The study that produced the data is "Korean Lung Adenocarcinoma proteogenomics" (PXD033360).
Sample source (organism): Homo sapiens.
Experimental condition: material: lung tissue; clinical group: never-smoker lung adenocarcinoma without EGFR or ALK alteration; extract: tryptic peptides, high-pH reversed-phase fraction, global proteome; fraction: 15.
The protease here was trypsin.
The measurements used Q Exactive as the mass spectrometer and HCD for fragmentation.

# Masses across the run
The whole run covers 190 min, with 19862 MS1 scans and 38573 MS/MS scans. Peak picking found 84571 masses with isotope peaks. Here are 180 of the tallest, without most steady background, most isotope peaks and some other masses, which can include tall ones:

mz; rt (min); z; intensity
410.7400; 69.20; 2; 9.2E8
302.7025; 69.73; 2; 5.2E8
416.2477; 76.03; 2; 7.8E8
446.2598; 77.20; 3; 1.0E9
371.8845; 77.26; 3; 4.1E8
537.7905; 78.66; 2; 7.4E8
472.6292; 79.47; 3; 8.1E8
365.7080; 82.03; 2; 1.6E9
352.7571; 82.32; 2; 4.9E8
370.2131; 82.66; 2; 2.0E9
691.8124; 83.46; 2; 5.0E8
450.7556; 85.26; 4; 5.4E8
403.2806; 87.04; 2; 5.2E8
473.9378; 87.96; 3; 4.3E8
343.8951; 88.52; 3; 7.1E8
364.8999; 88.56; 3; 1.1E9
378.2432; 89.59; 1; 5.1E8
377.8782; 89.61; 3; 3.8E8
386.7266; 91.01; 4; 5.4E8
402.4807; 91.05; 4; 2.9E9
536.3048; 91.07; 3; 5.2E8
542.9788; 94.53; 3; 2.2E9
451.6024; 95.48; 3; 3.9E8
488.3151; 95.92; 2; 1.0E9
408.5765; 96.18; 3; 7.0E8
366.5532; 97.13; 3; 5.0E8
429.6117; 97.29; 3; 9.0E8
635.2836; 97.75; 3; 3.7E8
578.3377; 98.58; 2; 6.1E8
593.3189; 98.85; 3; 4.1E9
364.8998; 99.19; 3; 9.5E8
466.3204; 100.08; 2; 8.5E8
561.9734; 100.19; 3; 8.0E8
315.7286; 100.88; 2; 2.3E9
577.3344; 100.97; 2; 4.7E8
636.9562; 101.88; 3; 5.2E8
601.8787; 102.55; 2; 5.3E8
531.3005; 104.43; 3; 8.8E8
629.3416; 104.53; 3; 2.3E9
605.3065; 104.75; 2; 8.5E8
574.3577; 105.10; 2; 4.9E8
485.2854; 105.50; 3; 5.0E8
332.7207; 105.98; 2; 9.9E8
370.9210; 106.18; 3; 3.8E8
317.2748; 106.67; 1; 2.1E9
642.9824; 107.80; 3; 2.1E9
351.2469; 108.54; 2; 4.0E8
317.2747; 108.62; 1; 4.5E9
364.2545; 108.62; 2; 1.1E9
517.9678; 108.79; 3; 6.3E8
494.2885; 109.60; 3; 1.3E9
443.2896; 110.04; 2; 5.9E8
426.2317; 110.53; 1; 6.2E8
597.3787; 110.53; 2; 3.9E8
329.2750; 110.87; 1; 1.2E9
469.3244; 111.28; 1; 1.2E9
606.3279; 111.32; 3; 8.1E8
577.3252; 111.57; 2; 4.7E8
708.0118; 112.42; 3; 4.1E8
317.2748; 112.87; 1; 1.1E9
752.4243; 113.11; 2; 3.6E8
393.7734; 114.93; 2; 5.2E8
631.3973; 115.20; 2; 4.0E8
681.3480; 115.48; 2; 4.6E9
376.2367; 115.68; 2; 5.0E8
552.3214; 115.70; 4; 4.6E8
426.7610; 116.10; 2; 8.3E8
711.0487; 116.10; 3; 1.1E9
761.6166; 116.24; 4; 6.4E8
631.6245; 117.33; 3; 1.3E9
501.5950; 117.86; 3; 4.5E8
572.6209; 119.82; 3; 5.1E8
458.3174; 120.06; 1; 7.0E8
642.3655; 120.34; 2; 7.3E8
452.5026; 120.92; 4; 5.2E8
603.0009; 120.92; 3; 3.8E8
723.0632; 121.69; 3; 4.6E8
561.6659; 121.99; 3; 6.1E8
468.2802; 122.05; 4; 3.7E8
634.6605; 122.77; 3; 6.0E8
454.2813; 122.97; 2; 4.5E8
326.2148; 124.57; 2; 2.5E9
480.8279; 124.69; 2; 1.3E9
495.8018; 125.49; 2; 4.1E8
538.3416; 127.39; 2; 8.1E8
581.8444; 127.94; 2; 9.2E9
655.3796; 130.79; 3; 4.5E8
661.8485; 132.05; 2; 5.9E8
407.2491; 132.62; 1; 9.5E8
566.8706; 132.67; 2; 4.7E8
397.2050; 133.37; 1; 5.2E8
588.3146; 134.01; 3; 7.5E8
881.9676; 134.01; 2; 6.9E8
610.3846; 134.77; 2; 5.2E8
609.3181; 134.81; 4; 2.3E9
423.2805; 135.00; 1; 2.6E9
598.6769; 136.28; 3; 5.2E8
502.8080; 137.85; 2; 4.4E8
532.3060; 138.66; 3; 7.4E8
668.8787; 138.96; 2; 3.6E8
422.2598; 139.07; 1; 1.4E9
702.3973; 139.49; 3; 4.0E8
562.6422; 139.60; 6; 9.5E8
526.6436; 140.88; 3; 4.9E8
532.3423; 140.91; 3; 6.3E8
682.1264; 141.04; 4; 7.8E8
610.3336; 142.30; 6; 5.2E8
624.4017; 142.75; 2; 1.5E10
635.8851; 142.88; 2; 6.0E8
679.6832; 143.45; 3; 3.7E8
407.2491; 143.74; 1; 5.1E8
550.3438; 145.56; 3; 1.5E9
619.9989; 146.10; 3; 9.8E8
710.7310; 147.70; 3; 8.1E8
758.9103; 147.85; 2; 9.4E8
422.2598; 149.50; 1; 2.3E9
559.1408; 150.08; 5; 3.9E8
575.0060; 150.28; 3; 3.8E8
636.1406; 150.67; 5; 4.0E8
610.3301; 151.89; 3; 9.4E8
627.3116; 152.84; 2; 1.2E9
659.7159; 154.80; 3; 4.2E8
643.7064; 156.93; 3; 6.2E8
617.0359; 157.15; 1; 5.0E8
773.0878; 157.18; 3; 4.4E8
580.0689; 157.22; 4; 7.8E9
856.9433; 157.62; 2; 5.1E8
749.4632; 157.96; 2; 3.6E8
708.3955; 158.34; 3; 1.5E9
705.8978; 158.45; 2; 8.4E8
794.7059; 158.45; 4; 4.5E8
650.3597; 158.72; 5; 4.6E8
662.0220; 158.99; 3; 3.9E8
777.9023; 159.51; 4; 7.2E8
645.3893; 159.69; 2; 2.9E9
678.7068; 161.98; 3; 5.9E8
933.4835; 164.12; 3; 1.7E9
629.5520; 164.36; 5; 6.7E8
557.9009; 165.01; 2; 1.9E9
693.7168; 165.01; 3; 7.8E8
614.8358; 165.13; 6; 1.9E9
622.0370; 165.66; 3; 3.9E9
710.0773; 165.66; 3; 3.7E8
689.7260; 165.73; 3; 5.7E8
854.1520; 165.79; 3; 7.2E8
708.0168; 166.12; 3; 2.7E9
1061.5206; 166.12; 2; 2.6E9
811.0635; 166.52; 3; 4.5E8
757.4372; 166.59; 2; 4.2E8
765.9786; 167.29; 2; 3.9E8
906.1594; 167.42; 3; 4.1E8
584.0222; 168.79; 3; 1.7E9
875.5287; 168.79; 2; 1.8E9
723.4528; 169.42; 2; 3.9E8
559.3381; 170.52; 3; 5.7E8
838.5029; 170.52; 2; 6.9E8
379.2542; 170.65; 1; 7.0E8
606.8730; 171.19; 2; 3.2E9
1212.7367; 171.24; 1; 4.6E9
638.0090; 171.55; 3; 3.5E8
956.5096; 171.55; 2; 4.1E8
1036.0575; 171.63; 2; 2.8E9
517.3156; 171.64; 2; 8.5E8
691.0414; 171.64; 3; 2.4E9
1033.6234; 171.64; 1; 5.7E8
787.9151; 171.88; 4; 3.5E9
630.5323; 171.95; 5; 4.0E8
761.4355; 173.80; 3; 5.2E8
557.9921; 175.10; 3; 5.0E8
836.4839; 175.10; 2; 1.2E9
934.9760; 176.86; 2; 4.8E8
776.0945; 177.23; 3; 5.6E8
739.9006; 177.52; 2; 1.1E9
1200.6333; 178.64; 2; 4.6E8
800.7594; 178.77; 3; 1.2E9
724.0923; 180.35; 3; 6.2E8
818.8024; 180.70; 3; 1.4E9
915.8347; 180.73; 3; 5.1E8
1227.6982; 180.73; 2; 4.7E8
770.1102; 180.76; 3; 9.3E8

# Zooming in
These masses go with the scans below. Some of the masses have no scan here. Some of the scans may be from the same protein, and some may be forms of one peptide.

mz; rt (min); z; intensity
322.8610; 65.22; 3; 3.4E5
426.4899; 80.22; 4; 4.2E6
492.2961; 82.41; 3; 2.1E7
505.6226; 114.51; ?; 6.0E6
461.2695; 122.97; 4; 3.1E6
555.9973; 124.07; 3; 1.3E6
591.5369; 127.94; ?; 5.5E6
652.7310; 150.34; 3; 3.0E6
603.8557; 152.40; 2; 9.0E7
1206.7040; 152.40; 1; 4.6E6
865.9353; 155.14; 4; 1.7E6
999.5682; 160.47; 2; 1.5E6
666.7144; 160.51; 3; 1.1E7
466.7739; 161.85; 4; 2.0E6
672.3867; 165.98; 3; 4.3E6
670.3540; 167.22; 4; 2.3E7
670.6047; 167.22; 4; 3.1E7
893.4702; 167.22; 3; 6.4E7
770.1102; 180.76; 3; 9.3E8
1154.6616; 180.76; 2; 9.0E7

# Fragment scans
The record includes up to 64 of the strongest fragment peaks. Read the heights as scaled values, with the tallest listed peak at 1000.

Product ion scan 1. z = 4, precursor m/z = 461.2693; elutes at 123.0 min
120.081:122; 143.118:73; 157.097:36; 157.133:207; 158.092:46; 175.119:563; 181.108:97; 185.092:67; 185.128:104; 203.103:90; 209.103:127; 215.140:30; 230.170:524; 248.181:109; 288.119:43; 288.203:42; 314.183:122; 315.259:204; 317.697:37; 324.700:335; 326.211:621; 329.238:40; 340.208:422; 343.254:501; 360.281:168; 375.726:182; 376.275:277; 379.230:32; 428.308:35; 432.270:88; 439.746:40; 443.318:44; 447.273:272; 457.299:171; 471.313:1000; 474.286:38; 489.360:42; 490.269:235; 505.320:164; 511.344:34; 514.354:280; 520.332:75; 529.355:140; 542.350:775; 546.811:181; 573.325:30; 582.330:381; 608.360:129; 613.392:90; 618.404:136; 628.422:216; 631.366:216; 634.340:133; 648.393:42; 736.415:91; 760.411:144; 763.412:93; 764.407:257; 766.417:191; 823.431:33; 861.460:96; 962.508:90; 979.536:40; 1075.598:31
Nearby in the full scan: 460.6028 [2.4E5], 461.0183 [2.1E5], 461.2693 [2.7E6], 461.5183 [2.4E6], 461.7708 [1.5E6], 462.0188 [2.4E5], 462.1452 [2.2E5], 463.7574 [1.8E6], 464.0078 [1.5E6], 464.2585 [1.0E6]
Matched peaks: y1 +R = 175.119, y5 = 648.393, y5++ = 324.700, y7++ +TE = 439.746, y8 +T = 979.536, y8++ = 490.269, y9++ +L = 546.811, y10++ +A = 582.330, b1 +(+229.16)-L = 343.254, b2 +Q = 471.313, b3 +A = 542.350, b4++ +H = 340.208, b5++ +A = 375.726, b6++ +L = 432.270, y1-NH3 = 158.092, y5-NH3 = 631.366, y6-NH3 = 760.411, y7-NH3 = 861.460, y8-NH3 = 962.508, y9-NH3 = 1075.598, y10-H2O++ = 573.325, a1 = 315.259, a2 = 443.318, a3 = 514.354, internal AL-CO = 157.133, internal AH-CO = 181.108, internal TT-H2O = 185.092, internal AL = 185.128, internal TT = 203.103, internal AH = 209.103, internal LT = 215.140, internal TEG = 288.119, internal GIFR = 474.286, immonium F = 120.081, whole tag = 230.170
Ranking:
- (+229.16)-LQAHALTTEGIFRR - very strong
Protein: Rho GTPase-activating protein 1 (ARHGAP1, Q07960)

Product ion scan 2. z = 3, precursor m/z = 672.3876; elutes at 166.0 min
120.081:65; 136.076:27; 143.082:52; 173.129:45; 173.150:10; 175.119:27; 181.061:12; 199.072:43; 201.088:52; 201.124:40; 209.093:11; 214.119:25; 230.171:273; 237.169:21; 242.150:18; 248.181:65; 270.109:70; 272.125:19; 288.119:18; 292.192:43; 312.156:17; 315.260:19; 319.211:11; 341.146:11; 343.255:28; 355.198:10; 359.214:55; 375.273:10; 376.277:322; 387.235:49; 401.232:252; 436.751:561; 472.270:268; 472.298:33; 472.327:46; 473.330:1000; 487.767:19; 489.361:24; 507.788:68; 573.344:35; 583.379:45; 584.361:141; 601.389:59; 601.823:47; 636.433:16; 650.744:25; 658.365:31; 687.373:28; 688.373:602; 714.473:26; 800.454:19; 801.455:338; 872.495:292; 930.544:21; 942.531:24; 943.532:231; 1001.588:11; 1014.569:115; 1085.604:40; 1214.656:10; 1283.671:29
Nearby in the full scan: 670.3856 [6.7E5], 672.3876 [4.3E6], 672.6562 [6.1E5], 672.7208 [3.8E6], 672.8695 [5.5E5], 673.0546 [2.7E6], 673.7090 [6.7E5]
Matched peaks: y1 +K(+229.16) = 376.277, y2 +P = 473.330, y2++ = 237.169, y3 +Q = 601.389, y4 +L = 714.473, y6 +ES = 930.544, y7 +A = 1001.588, b1 +(+229.16)-E = 359.214, b2 +I = 472.298, b3 +T = 573.344, b4 +D = 688.373, b5 +I = 801.455, b6 +A = 872.495, b7 +A = 943.532, b8 +A = 1014.569, b9 +A = 1085.604, b10 +E = 1214.656, y3-H2O = 583.379, y3-NH3 = 584.361, b11-H2O = 1283.671, internal AA = 143.082, internal SL-CO = 173.129, internal AE = 201.088, internal SL = 201.124, internal AAA = 214.119, internal LQ = 242.150, internal AES-H2O = 270.109, internal AAE = 272.125, internal AES = 288.119, whole tag = 230.171
Ranking:
- (+229.16)-EITDIAAAAESLQPK(+229.16) - very strong
Protein: Helicase SRCAP (SRCAP, Q6ZRS2)

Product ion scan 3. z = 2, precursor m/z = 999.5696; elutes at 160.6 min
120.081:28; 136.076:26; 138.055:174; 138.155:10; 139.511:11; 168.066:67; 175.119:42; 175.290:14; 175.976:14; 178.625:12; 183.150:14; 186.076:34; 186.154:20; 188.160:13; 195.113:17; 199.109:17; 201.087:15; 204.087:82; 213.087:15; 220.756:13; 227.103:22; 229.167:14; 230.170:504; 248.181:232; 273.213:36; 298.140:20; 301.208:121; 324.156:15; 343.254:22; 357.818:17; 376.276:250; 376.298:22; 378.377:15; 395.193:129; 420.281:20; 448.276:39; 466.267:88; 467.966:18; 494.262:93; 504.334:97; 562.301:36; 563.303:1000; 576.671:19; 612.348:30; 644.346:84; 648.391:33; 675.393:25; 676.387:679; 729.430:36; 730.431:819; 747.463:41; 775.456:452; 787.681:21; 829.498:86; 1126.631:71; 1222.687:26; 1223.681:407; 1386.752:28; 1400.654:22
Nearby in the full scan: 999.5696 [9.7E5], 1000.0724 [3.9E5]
Matched peaks: y1 +K(+229.16) = 376.276, y2 +Q = 504.334, y4 +PE = 730.431, y5 +V = 829.498, y8 +PEA = 1126.631, y9 +P = 1223.681, y9++ = 612.348, b1 +(+229.16)-A = 301.208, b2 +F = 448.276, b3 +D = 563.303, b4 +L = 676.387, b5 +V = 775.456, a1 = 273.213, a2 = 420.281, a4 = 648.391, a5 = 747.463, internal PP = 195.113, internal PE-CO = 199.109, internal EA = 201.087, internal PE = 227.103, internal PEA = 298.140, internal PPE = 324.156, internal PPEA = 395.193, internal PPEAV = 494.262, immonium F = 120.081, whole tag = 230.170
Ranking:
- (+229.16)-AFDLVPPEAVPEQK(+229.16) - very strong
Protein: Phosphopentomutase (PGM2, Q96G03)

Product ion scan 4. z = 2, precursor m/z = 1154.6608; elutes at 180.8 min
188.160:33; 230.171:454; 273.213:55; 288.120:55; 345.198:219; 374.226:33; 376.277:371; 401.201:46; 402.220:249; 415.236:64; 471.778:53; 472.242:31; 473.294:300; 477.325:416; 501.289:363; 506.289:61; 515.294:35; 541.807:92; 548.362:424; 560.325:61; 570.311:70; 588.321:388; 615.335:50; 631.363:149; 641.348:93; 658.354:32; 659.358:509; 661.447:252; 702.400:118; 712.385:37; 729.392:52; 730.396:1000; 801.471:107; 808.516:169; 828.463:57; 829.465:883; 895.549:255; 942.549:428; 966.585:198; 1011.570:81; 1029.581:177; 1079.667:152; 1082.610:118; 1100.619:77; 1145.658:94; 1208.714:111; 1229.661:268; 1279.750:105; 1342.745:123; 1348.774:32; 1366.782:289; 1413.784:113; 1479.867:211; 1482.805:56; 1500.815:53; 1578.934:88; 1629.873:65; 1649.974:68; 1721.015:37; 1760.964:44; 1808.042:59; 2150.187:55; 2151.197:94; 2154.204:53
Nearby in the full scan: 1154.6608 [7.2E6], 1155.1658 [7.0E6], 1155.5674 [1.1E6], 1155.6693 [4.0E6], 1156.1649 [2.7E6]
Matched peaks: y1 +K(+229.16) = 376.277, y2 +T = 477.325, y3 +A = 548.362, y4 +L = 661.447, y5 +F = 808.516, y6 +S = 895.549, y7 +A = 966.585, y8 +L = 1079.667, y9 +E = 1208.714, y10 +A = 1279.750, y11 +S = 1366.782, y12 +I = 1479.867, y13 +V = 1578.934, y14 +A = 1649.974, y15 +A = 1721.015, y16 +S = 1808.042, b1 +(+229.16)-D = 345.198, b2 +G = 402.220, b3 +V = 501.289, b4 +S = 588.321, b5 +A = 659.358, b6 +A = 730.396, b7 +V = 829.465, b8 +I = 942.549, b9 +S = 1029.581, b10 +A = 1100.619, b11 +E = 1229.661, b12 +L = 1342.745, b13 +A = 1413.784, b14 +S = 1500.815, b16 +FL = 1760.964, y11-H2O = 1348.774, b4-H2O = 570.311, b5-H2O = 641.348, b6-H2O = 712.385, b9-H2O = 1011.570, b10-H2O = 1082.610, b14-H2O = 1482.805, b15-H2O = 1629.873, a2 = 374.226, a3 = 473.294, a4 = 560.325, a5 = 631.363, a6 = 702.400, a7 = 801.471, p-H2O++ = 1145.658, internal SAE = 288.120, whole tag = 230.171
Ranking:
- (+229.16)-DGVSAAVISAELASFLATK(+229.16) - very strong
Protein: Phosphopentomutase (PGM2, Q96G03)

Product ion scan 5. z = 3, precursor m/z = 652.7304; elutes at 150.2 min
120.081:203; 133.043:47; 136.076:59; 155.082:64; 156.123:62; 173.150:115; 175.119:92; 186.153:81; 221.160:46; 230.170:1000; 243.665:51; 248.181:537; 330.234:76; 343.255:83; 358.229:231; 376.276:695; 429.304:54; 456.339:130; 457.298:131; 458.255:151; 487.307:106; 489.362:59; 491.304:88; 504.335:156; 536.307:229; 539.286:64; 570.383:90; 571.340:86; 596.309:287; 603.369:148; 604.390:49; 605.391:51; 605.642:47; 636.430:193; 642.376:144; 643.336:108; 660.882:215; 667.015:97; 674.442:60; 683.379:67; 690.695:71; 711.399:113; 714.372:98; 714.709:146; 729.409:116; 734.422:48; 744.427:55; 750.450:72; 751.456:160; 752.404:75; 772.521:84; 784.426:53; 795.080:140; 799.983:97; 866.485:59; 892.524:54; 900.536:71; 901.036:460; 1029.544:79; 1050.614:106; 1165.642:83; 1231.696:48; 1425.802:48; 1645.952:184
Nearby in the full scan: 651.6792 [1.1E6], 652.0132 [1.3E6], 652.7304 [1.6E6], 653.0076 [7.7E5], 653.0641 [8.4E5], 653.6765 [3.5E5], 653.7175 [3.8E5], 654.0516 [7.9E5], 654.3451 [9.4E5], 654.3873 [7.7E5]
Matched peaks: y1 +K(+229.16) = 376.276, y2 +L = 489.362, y3 +F = 636.430, y4 +D = 751.456, y5 +D = 866.485, y6 +Y = 1029.544, y8++ +LK(+229.16) = 750.450, y9++ +V = 799.983, b1 +(+229.16)-Q = 358.229, b2 +V = 457.298, b3 +L = 570.383, b6++ +K(+229.16)YD = 603.369, b7++ +D = 660.882, b8++ +F = 734.422, a1 = 330.234, a2 = 429.304, immonium F = 120.081, immonium Y = 136.076, whole tag = 230.170
Ranking:
- (+229.16)-QVLK(+229.16)YDDFLK(+229.16) - very strong
Protein: Rho GTPase-activating protein 1 (ARHGAP1, Q07960)

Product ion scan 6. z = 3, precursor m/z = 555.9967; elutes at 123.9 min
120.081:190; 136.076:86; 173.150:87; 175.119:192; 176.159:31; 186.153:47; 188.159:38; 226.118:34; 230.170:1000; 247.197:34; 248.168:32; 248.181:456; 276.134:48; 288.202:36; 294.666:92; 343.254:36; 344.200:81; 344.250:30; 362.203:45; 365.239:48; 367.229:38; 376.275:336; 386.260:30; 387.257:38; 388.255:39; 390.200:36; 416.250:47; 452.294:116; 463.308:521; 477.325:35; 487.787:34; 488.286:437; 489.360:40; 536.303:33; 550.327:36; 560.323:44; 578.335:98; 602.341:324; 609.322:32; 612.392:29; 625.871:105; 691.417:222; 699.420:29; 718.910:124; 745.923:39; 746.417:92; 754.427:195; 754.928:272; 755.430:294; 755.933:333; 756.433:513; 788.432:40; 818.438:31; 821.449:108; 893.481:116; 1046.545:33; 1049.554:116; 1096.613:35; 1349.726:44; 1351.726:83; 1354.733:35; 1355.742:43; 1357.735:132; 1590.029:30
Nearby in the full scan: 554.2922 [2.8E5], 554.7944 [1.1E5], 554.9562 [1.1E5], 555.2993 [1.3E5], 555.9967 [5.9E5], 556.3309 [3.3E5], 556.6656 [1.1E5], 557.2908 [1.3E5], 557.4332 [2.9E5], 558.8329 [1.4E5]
Matched peaks: y1 +K(+229.16) = 376.275, y2 +S = 463.308, y3 +D = 578.335, y4 +L = 691.417, y6 +SD = 893.481, y7++ +K(+229.16) = 625.871, b1 +(+229.16)-W = 416.250, b2++ +K(+229.16) = 387.257, b4++ +SD = 488.286, b6++ +LD = 602.341, y3-H2O = 560.323, y5-H2O = 788.432, a1 = 388.255, p-NH3+++ = 550.327, whole tag = 230.170
Ranking:
- (+229.16)-WK(+229.16)SDLDSK(+229.16) - very strong
Protein: Ras-related protein Rab-32 (RAB32, Q13637)

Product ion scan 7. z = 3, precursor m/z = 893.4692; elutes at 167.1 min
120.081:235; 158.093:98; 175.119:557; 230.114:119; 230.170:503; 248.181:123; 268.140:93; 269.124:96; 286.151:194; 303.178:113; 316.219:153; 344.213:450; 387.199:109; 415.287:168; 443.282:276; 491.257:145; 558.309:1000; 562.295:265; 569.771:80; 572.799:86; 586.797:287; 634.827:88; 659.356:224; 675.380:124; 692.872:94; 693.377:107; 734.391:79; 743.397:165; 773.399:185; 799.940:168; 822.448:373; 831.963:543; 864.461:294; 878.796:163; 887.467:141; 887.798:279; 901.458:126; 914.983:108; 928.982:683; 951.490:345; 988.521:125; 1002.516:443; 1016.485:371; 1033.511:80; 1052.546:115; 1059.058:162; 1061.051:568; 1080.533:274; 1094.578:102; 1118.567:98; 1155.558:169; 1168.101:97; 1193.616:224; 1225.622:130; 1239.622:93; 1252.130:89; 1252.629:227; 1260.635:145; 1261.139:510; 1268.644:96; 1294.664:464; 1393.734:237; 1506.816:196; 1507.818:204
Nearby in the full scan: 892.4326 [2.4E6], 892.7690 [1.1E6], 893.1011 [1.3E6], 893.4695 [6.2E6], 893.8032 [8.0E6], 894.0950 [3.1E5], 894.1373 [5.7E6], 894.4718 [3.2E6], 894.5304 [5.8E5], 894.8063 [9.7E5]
Matched peaks: y1 +R = 175.119, y2 +Q = 303.178, y4 +ST = 491.257, y5 +A = 562.295, y6 +L = 675.380, y7 +F = 822.448, y8 +E = 951.490, y9 +E = 1080.533, y10 +L = 1193.616, y11 +T = 1294.664, y12 +V = 1393.734, y13 +L = 1506.816, y14++ +R = 831.963, y18++ = 1061.051, y19++ +D = 1118.567, y20++ +V = 1168.101, b1 +(+229.16)-N = 344.213, b2 +V = 443.282, b3 +D = 558.309, b4 +T = 659.356, b5 +N = 773.399, b6 +Q = 901.458, b7 +D = 1016.485, b8++ +R = 586.797, b10++ +LV = 692.872, b11++ +T = 743.397, b12++ +L = 799.940, b13++ +E = 864.461, b14++ +E = 928.982, b15++ +F = 1002.516, b16++ +L = 1059.058, b17++ +A = 1094.578, y1-NH3 = 158.093, y2-NH3 = 286.151, y3-NH3 = 387.199, y18-NH3++ = 1052.546, b8-NH3 = 1155.558, b9-NH3 = 1268.644, b9-NH3++ = 634.827, b11-H2O++ = 734.391, a1 = 316.219, a2 = 415.287, p-H2O+++ = 887.467, p-NH3+++ = 887.798, internal TQ = 230.114, immonium F = 120.081, whole tag = 230.170, b10++ M+1 = 693.377, y13 M+1 = 1507.818
Ranking:
- (+229.16)-NVDTNQDRLVTLEEFLASTQR - very strong
Protein: Nucleobindin-1 (NUCB1, Q02818)

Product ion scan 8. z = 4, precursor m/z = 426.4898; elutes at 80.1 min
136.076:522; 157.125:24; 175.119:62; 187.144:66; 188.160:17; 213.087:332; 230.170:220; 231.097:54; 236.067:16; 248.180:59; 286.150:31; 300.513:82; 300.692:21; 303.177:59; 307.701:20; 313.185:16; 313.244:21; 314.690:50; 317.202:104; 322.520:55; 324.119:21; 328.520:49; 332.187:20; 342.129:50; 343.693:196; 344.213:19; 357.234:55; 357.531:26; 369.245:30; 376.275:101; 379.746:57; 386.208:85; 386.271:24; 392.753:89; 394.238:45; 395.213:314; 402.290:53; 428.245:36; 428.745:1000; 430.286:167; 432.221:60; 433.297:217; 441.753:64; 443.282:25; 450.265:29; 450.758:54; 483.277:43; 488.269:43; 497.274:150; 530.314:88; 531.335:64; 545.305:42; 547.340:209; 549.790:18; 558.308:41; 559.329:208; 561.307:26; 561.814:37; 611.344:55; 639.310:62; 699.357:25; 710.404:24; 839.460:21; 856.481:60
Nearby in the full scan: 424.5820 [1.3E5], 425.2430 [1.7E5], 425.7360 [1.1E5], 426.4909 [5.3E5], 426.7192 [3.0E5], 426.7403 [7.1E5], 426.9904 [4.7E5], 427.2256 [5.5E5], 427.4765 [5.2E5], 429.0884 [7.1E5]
Matched peaks: y1 +K(+229.16) = 376.275, y2 +G = 433.297, y3 +N = 547.340, y4 +Y = 710.404, b1 +(+229.16)-R = 386.271, b3++ +QN = 314.690, b5 +LD = 856.481, b5++ = 428.745, b6++ +H = 497.274, b7+++ +Y = 386.208, y3-NH3 = 530.314, b3-NH3 = 611.344, b5-NH3 = 839.460, b6-H2O++ = 488.269, immonium Y = 136.076, whole tag = 230.170
Ranking:
- (+229.16)-RQNLDHYNGK(+229.16) - very strong
Protein: Sickle tail protein homolog (KIAA1217, Q5T5P2)

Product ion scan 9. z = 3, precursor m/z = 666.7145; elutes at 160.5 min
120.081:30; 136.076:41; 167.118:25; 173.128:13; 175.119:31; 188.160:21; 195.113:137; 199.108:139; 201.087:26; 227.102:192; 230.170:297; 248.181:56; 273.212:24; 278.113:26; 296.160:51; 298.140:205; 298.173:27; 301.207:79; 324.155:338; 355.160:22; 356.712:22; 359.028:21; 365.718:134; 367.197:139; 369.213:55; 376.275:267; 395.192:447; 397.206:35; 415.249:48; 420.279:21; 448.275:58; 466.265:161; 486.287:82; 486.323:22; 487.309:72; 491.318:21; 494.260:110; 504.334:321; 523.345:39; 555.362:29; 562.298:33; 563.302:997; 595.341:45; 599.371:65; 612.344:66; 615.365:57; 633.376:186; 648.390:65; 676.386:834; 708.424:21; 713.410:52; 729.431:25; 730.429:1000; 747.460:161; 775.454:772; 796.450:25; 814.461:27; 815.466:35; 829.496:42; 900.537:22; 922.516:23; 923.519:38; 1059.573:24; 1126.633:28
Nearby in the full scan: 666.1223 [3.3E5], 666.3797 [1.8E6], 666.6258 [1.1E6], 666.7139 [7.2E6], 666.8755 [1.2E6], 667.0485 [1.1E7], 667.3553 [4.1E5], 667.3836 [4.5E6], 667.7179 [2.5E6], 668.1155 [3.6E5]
The same neutral mass as scan 3, at another charge and at about the same time. The peaks in common include scan 3's b4, b5, y1, y2, y4, y5, y8 and y9++.
Matched peaks: y1 +K(+229.16) = 376.275, y2 +Q = 504.334, y3 +E = 633.376, y4 +P = 730.429, y4++ = 365.718, y5 +V = 829.496, y5++ = 415.249, y6 +A = 900.537, y8 +PE = 1126.633, y9++ +P = 612.344, b1 +(+229.16)-A = 301.207, b2 +F = 448.275, b3 +D = 563.302, b4 +L = 676.386, b5 +V = 775.454, y2-H2O = 486.323, y2-NH3 = 487.309, y3-H2O = 615.365, y4-H2O++ = 356.712, a1 = 273.212, a2 = 420.279, a4 = 648.390, a5 = 747.460, internal PP-CO = 167.118, internal PP = 195.113, internal PE-CO = 199.108, internal EA = 201.087, internal PE = 227.102, internal PEA = 298.140, internal PPE = 324.155, internal PEQ = 355.160, internal PPEA = 395.192, internal PEAV = 397.206, internal PPEAV = 494.260, immonium F = 120.081, whole tag = 230.170
Ranking:
- (+229.16)-AFDLVPPEAVPEQK(+229.16) - very strong
Protein: Phosphopentomutase (PGM2, Q96G03)

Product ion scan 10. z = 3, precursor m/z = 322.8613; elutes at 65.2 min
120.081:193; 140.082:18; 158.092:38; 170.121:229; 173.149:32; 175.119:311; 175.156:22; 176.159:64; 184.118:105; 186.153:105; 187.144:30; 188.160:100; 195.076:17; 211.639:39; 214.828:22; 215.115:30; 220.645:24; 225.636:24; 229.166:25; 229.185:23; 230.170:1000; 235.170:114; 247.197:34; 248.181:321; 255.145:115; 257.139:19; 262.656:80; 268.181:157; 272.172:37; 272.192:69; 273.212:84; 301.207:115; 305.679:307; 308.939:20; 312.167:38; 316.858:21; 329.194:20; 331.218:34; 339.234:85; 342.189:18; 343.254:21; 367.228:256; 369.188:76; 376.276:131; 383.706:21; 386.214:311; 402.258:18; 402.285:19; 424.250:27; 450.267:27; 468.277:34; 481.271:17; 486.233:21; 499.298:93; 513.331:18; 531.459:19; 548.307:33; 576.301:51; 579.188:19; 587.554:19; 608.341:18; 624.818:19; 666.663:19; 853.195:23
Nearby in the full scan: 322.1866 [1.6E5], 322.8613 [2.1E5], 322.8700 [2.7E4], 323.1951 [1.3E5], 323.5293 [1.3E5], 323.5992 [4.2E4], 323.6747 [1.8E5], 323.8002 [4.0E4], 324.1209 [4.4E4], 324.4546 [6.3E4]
Matched peaks: y1 +R = 175.119, y2 +P = 272.172, y3 +G = 329.194, y4 +G = 386.214, y5 +L = 499.298, b1 +(+229.16)-H = 367.228, b1++ = 184.118, b2 +T = 468.277, y1-NH3 = 158.092, y2-NH3 = 255.145, y3-NH3 = 312.167, y4-NH3 = 369.188, b2-H2O = 450.267, b2-H2O++ = 225.636, a1 = 339.234, p-H2O+++ = 316.858, whole tag = 230.170
Ranking:
- (+229.16)-HTLGGPR - strong
Protein: Sickle tail protein homolog (KIAA1217, Q5T5P2)

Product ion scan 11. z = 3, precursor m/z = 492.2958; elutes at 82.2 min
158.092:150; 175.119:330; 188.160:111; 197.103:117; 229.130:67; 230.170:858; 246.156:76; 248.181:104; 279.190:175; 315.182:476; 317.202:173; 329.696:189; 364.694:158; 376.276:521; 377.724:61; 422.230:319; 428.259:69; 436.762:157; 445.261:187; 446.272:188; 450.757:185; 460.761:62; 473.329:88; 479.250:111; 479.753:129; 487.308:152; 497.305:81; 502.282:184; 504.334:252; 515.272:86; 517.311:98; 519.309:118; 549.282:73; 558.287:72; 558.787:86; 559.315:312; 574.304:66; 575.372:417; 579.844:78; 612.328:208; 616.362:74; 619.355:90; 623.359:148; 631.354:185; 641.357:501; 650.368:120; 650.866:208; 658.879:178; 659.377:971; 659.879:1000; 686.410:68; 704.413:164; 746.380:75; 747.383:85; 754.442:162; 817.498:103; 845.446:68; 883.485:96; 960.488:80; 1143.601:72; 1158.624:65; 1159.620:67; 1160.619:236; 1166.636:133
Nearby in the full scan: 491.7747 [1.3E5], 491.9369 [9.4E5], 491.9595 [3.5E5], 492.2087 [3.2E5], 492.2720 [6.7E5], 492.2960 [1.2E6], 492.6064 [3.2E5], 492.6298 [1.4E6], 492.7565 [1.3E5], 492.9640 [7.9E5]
Matched peaks: y1 +K(+229.16) = 376.276, y2 +Q = 504.334, y3 +A = 575.372, y4 +E = 704.413, y5 +L = 817.498, y6++ +R = 487.308, y8++ +QG = 579.844, b1 +(+229.16)-S = 317.202, b2 +Q = 445.261, b3 +G = 502.282, b4++ +R = 329.696, b6++ +LE = 450.757, y4-H2O = 686.410, b4-NH3 = 641.357, b5-NH3 = 754.442, b5-NH3++ = 377.724, b6-NH3 = 883.485, whole tag = 230.170
Ranking:
- (+229.16)-SQGRLEAQK(+229.16) - very strong
Protein: Nucleobindin-1 (NUCB1, Q02818)

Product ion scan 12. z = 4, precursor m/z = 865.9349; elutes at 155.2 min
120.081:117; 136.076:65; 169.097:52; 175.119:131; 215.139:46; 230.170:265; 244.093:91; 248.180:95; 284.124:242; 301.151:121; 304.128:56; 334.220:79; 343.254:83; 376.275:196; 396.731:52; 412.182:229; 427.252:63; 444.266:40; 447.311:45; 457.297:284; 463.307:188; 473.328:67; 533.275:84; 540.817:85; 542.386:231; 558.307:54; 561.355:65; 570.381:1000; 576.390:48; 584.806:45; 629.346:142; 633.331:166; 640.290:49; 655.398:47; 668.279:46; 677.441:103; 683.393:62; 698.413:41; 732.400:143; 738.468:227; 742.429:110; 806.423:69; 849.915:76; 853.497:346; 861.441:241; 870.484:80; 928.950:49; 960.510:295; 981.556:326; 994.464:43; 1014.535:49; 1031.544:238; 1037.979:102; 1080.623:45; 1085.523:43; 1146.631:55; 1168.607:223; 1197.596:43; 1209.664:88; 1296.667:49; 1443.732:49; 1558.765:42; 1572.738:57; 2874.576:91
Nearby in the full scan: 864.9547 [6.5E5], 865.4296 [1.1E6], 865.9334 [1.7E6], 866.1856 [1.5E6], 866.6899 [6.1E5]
Matched peaks: y1 +R = 175.119, y6 = 633.331, y7 +V = 732.400, y8 +E = 861.441, y9 +V = 960.510, y10 +A = 1031.544, y11 +H = 1168.607, y11++ = 584.806, y12 +Q = 1296.667, y13 +F = 1443.732, y14 +D = 1558.765, b1 +(+229.16)-L = 343.254, b2 +N = 457.297, b3 +I = 570.381, b5 +PA = 738.468, b6 +D = 853.497, b7 +Q = 981.556, b8 +V = 1080.623, b9 +E = 1209.664, y16-H2O++ = 849.915, a3 = 542.386, internal PA = 169.097, internal DQ = 244.093, internal PAD = 284.124, internal PADQ = 412.182, internal PADQVE = 640.290, immonium F = 120.081, whole tag = 230.170
Ranking:
- (+229.16)-LNIPADQVELSMGM(+15.99)SADFQHAVEVGSTNVR - weak
- (+229.16)-LNIPADQVELSM(+15.99)GMSADFQHAVEVGSTNVR - weak
Protein: Pyridoxal phosphate homeostasis protein (PLPBP, O94903)

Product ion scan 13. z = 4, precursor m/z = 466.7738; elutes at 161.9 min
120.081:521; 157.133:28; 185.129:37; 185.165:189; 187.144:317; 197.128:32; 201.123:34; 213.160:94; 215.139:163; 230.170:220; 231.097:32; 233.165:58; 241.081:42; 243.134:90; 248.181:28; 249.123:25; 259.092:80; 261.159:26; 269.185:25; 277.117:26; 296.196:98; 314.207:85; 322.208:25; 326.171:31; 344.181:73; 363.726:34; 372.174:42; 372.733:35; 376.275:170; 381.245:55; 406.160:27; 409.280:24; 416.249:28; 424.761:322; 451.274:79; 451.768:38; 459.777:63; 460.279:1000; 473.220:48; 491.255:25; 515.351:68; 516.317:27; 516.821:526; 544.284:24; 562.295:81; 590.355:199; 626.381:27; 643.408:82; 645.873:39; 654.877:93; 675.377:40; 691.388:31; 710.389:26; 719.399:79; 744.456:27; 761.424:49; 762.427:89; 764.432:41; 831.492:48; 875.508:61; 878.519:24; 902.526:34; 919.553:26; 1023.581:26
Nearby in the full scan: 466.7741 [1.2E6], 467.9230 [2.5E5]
Matched peaks: y1 +K(+229.16) = 376.275, y4++ +TQR = 381.245, y5++ +S = 424.761, y6 +A = 919.553, y6++ = 460.279, y7++ +L = 516.821, y8++ +F = 590.355, y9++ +E = 654.877, y10++ +E = 719.399, b2 +LV = 213.160, b3 +T = 314.207, y2-NH3 = 515.351, y3-NH3 = 643.408, y3-NH3++ = 322.208, y4-NH3 = 744.456, y4-NH3++ = 372.733, y5-NH3 = 831.492, y5-NH3++ = 416.249, y6-NH3 = 902.526, y6-H2O++ = 451.274, y6-NH3++ = 451.768, y9-H2O++ = 645.873, y10-H2O++ = 710.389, b3-H2O = 296.196, b4-H2O = 409.280, a2 = 185.165, internal LA-CO = 157.133, internal LA = 185.129, internal TL-CO = 187.144, internal TL-H2O = 197.128, internal VT = 201.123, internal TL = 215.139, internal EE-CO = 231.097, internal FL-CO = 233.165, internal EE-H2O = 241.081, internal LE = 243.134, internal EF-CO = 249.123, internal EE = 259.092, internal FL = 261.159, internal EF = 277.117, internal TLE-H2O = 326.171, internal TLE = 344.181, internal LEE = 372.174, internal EEF = 406.160, internal TLEE = 473.220, immonium F = 120.081, whole tag = 230.170
Ranking:
- LVTLEEFLASTQRK(+229.16) - very strong
Protein: Nucleobindin-1 (NUCB1, Q02818)

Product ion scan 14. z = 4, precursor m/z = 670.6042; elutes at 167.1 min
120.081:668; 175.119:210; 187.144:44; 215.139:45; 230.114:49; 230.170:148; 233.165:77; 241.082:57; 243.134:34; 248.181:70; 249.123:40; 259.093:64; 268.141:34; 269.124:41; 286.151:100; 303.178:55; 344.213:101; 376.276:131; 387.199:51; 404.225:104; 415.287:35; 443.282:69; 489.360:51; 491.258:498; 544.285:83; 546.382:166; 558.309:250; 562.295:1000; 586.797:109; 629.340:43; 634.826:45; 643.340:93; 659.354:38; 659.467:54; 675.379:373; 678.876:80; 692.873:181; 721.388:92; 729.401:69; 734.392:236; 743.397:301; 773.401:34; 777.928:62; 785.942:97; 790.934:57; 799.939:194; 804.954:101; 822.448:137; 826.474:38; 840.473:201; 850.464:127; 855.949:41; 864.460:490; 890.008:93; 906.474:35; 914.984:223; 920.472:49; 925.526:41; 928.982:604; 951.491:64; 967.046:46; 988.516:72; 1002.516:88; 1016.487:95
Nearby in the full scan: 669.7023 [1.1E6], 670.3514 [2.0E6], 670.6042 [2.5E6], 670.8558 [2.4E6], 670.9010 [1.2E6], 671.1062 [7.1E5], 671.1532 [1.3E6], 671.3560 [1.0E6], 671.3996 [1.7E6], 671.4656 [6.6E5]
Matched peaks: y1 +R = 175.119, y2 +Q = 303.178, y3 +T = 404.225, y4 +S = 491.258, y5 +A = 562.295, y6 +L = 675.379, y7 +F = 822.448, y8 +E = 951.491, b1 +(+229.16)-N = 344.213, b2 +V = 443.282, b3 +D = 558.309, b4 +T = 659.354, b5 +N = 773.401, b7 +QD = 1016.487, b8++ +R = 586.797, b9++ +L = 643.340, b10++ +V = 692.873, b11++ +T = 743.397, b12++ +L = 799.939, b13++ +E = 864.460, b14++ +E = 928.982, b15++ +F = 1002.516, y2-NH3 = 286.151, y3-NH3 = 387.199, y5-H2O = 544.285, b9-NH3++ = 634.826, b11-H2O++ = 734.392, b12-H2O++ = 790.934, b13-NH3++ = 855.949, b14-NH3++ = 920.472, a2 = 415.287, internal TL-CO = 187.144, internal TL = 215.139, internal TQ = 230.114, internal EE-H2O = 241.082, internal LE = 243.134, internal EE = 259.093, immonium F = 120.081, whole tag = 230.170
Ranking:
- (+229.16)-NVDTNQDRLVTLEEFLASTQR picked at isotope +1 - very strong
Protein: Nucleobindin-1 (NUCB1, Q02818)

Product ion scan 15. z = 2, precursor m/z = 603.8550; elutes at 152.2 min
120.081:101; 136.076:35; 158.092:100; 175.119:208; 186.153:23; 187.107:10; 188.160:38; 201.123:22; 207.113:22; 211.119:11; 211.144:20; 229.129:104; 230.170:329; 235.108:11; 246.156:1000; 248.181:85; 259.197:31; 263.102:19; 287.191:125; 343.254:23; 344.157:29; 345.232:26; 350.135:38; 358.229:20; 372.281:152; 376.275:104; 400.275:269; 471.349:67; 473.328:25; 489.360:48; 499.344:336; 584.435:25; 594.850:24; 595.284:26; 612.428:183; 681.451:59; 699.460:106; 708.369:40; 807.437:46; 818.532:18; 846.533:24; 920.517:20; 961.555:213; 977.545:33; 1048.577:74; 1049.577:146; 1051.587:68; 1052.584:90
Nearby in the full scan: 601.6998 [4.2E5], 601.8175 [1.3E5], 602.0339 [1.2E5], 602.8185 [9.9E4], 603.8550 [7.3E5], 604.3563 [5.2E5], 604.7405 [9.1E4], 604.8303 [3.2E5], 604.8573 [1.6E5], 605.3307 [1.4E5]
Matched peaks: y1 +R = 175.119, y2 +A = 246.156, y5 +SFD = 595.284, y6 +I = 708.369, y7 +V = 807.437, y8 +I = 920.517, b1 +(+229.16)-G = 287.191, b2 +I = 400.275, b3 +V = 499.344, b4 +I = 612.428, b5 +S = 699.460, b6 +F = 846.533, b7 +D = 961.555, y1-NH3 = 158.092, y2-NH3 = 229.129, y3-NH3 = 344.157, b5-H2O = 681.451, a1 = 259.197, a2 = 372.281, a3 = 471.349, a4 = 584.435, a6 = 818.532, p-H2O++ = 594.850, internal IS = 201.123, internal SF-CO = 207.113, internal SF = 235.108, internal FD = 263.102, internal SFD = 350.135, immonium F = 120.081, whole tag = 230.170
Ranking:
- (+229.16)-GIVISFDAR - very strong
Protein: Phosphopentomutase (PGM2, Q96G03)

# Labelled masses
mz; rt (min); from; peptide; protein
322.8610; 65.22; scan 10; (+229.16)-HTLGGPR; KIAA1217
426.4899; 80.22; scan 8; (+229.16)-RQNLDHYNGK(+229.16); KIAA1217
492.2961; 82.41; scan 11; (+229.16)-SQGRLEAQK(+229.16); NUCB1
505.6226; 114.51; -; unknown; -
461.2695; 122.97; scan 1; (+229.16)-LQAHALTTEGIFRR; ARHGAP1
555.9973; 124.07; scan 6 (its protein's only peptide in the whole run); (+229.16)-WK(+229.16)SDLDSK(+229.16); RAB32 (rests on one peptide)
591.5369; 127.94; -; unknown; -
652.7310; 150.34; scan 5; (+229.16)-QVLK(+229.16)YDDFLK(+229.16); ARHGAP1
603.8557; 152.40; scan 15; (+229.16)-GIVISFDAR; PGM2
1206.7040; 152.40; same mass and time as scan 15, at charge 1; (+229.16)-GIVISFDAR; PGM2
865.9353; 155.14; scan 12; (+229.16)-LNIPADQVELSMGM(+15.99)SADFQHAVEVGSTNVR (site uncertain); PLPBP
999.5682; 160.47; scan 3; (+229.16)-AFDLVPPEAVPEQK(+229.16); PGM2
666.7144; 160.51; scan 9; (+229.16)-AFDLVPPEAVPEQK(+229.16); PGM2
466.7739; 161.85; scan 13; LVTLEEFLASTQRK(+229.16); NUCB1
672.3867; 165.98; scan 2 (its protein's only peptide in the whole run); (+229.16)-EITDIAAAAESLQPK(+229.16); SRCAP (rests on one peptide)
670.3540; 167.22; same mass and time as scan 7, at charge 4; (+229.16)-NVDTNQDRLVTLEEFLASTQR; NUCB1
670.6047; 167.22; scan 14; (+229.16)-NVDTNQDRLVTLEEFLASTQR picked at isotope +1; NUCB1
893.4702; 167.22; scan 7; (+229.16)-NVDTNQDRLVTLEEFLASTQR; NUCB1
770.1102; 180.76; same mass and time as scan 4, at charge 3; (+229.16)-DGVSAAVISAELASFLATK(+229.16); PGM2
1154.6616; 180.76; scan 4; (+229.16)-DGVSAAVISAELASFLATK(+229.16); PGM2

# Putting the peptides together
- Scans 1 and 5: 2 peptides of Rho GTPase-activating protein 1 (ARHGAP1, Q07960). These scans cover residues 209-218 and 270-283 of its 439 residues.
- Scans 3, 4, 9 and 15: 3 peptides of Phosphopentomutase (PGM2, Q96G03). These scans cover residues 100-108, 269-282 and 439-457 of its 612 residues.
- Scans 7, 11, 13 and 14: 3 peptides of Nucleobindin-1 (NUCB1, Q02818). These scans cover residues 303-324 and 378-386 of its 461 residues.
- Scans 8 and 10: 2 peptides of Sickle tail protein homolog (KIAA1217, Q5T5P2). These scans cover residues 67-73 and 976-985 of its 1943 residues.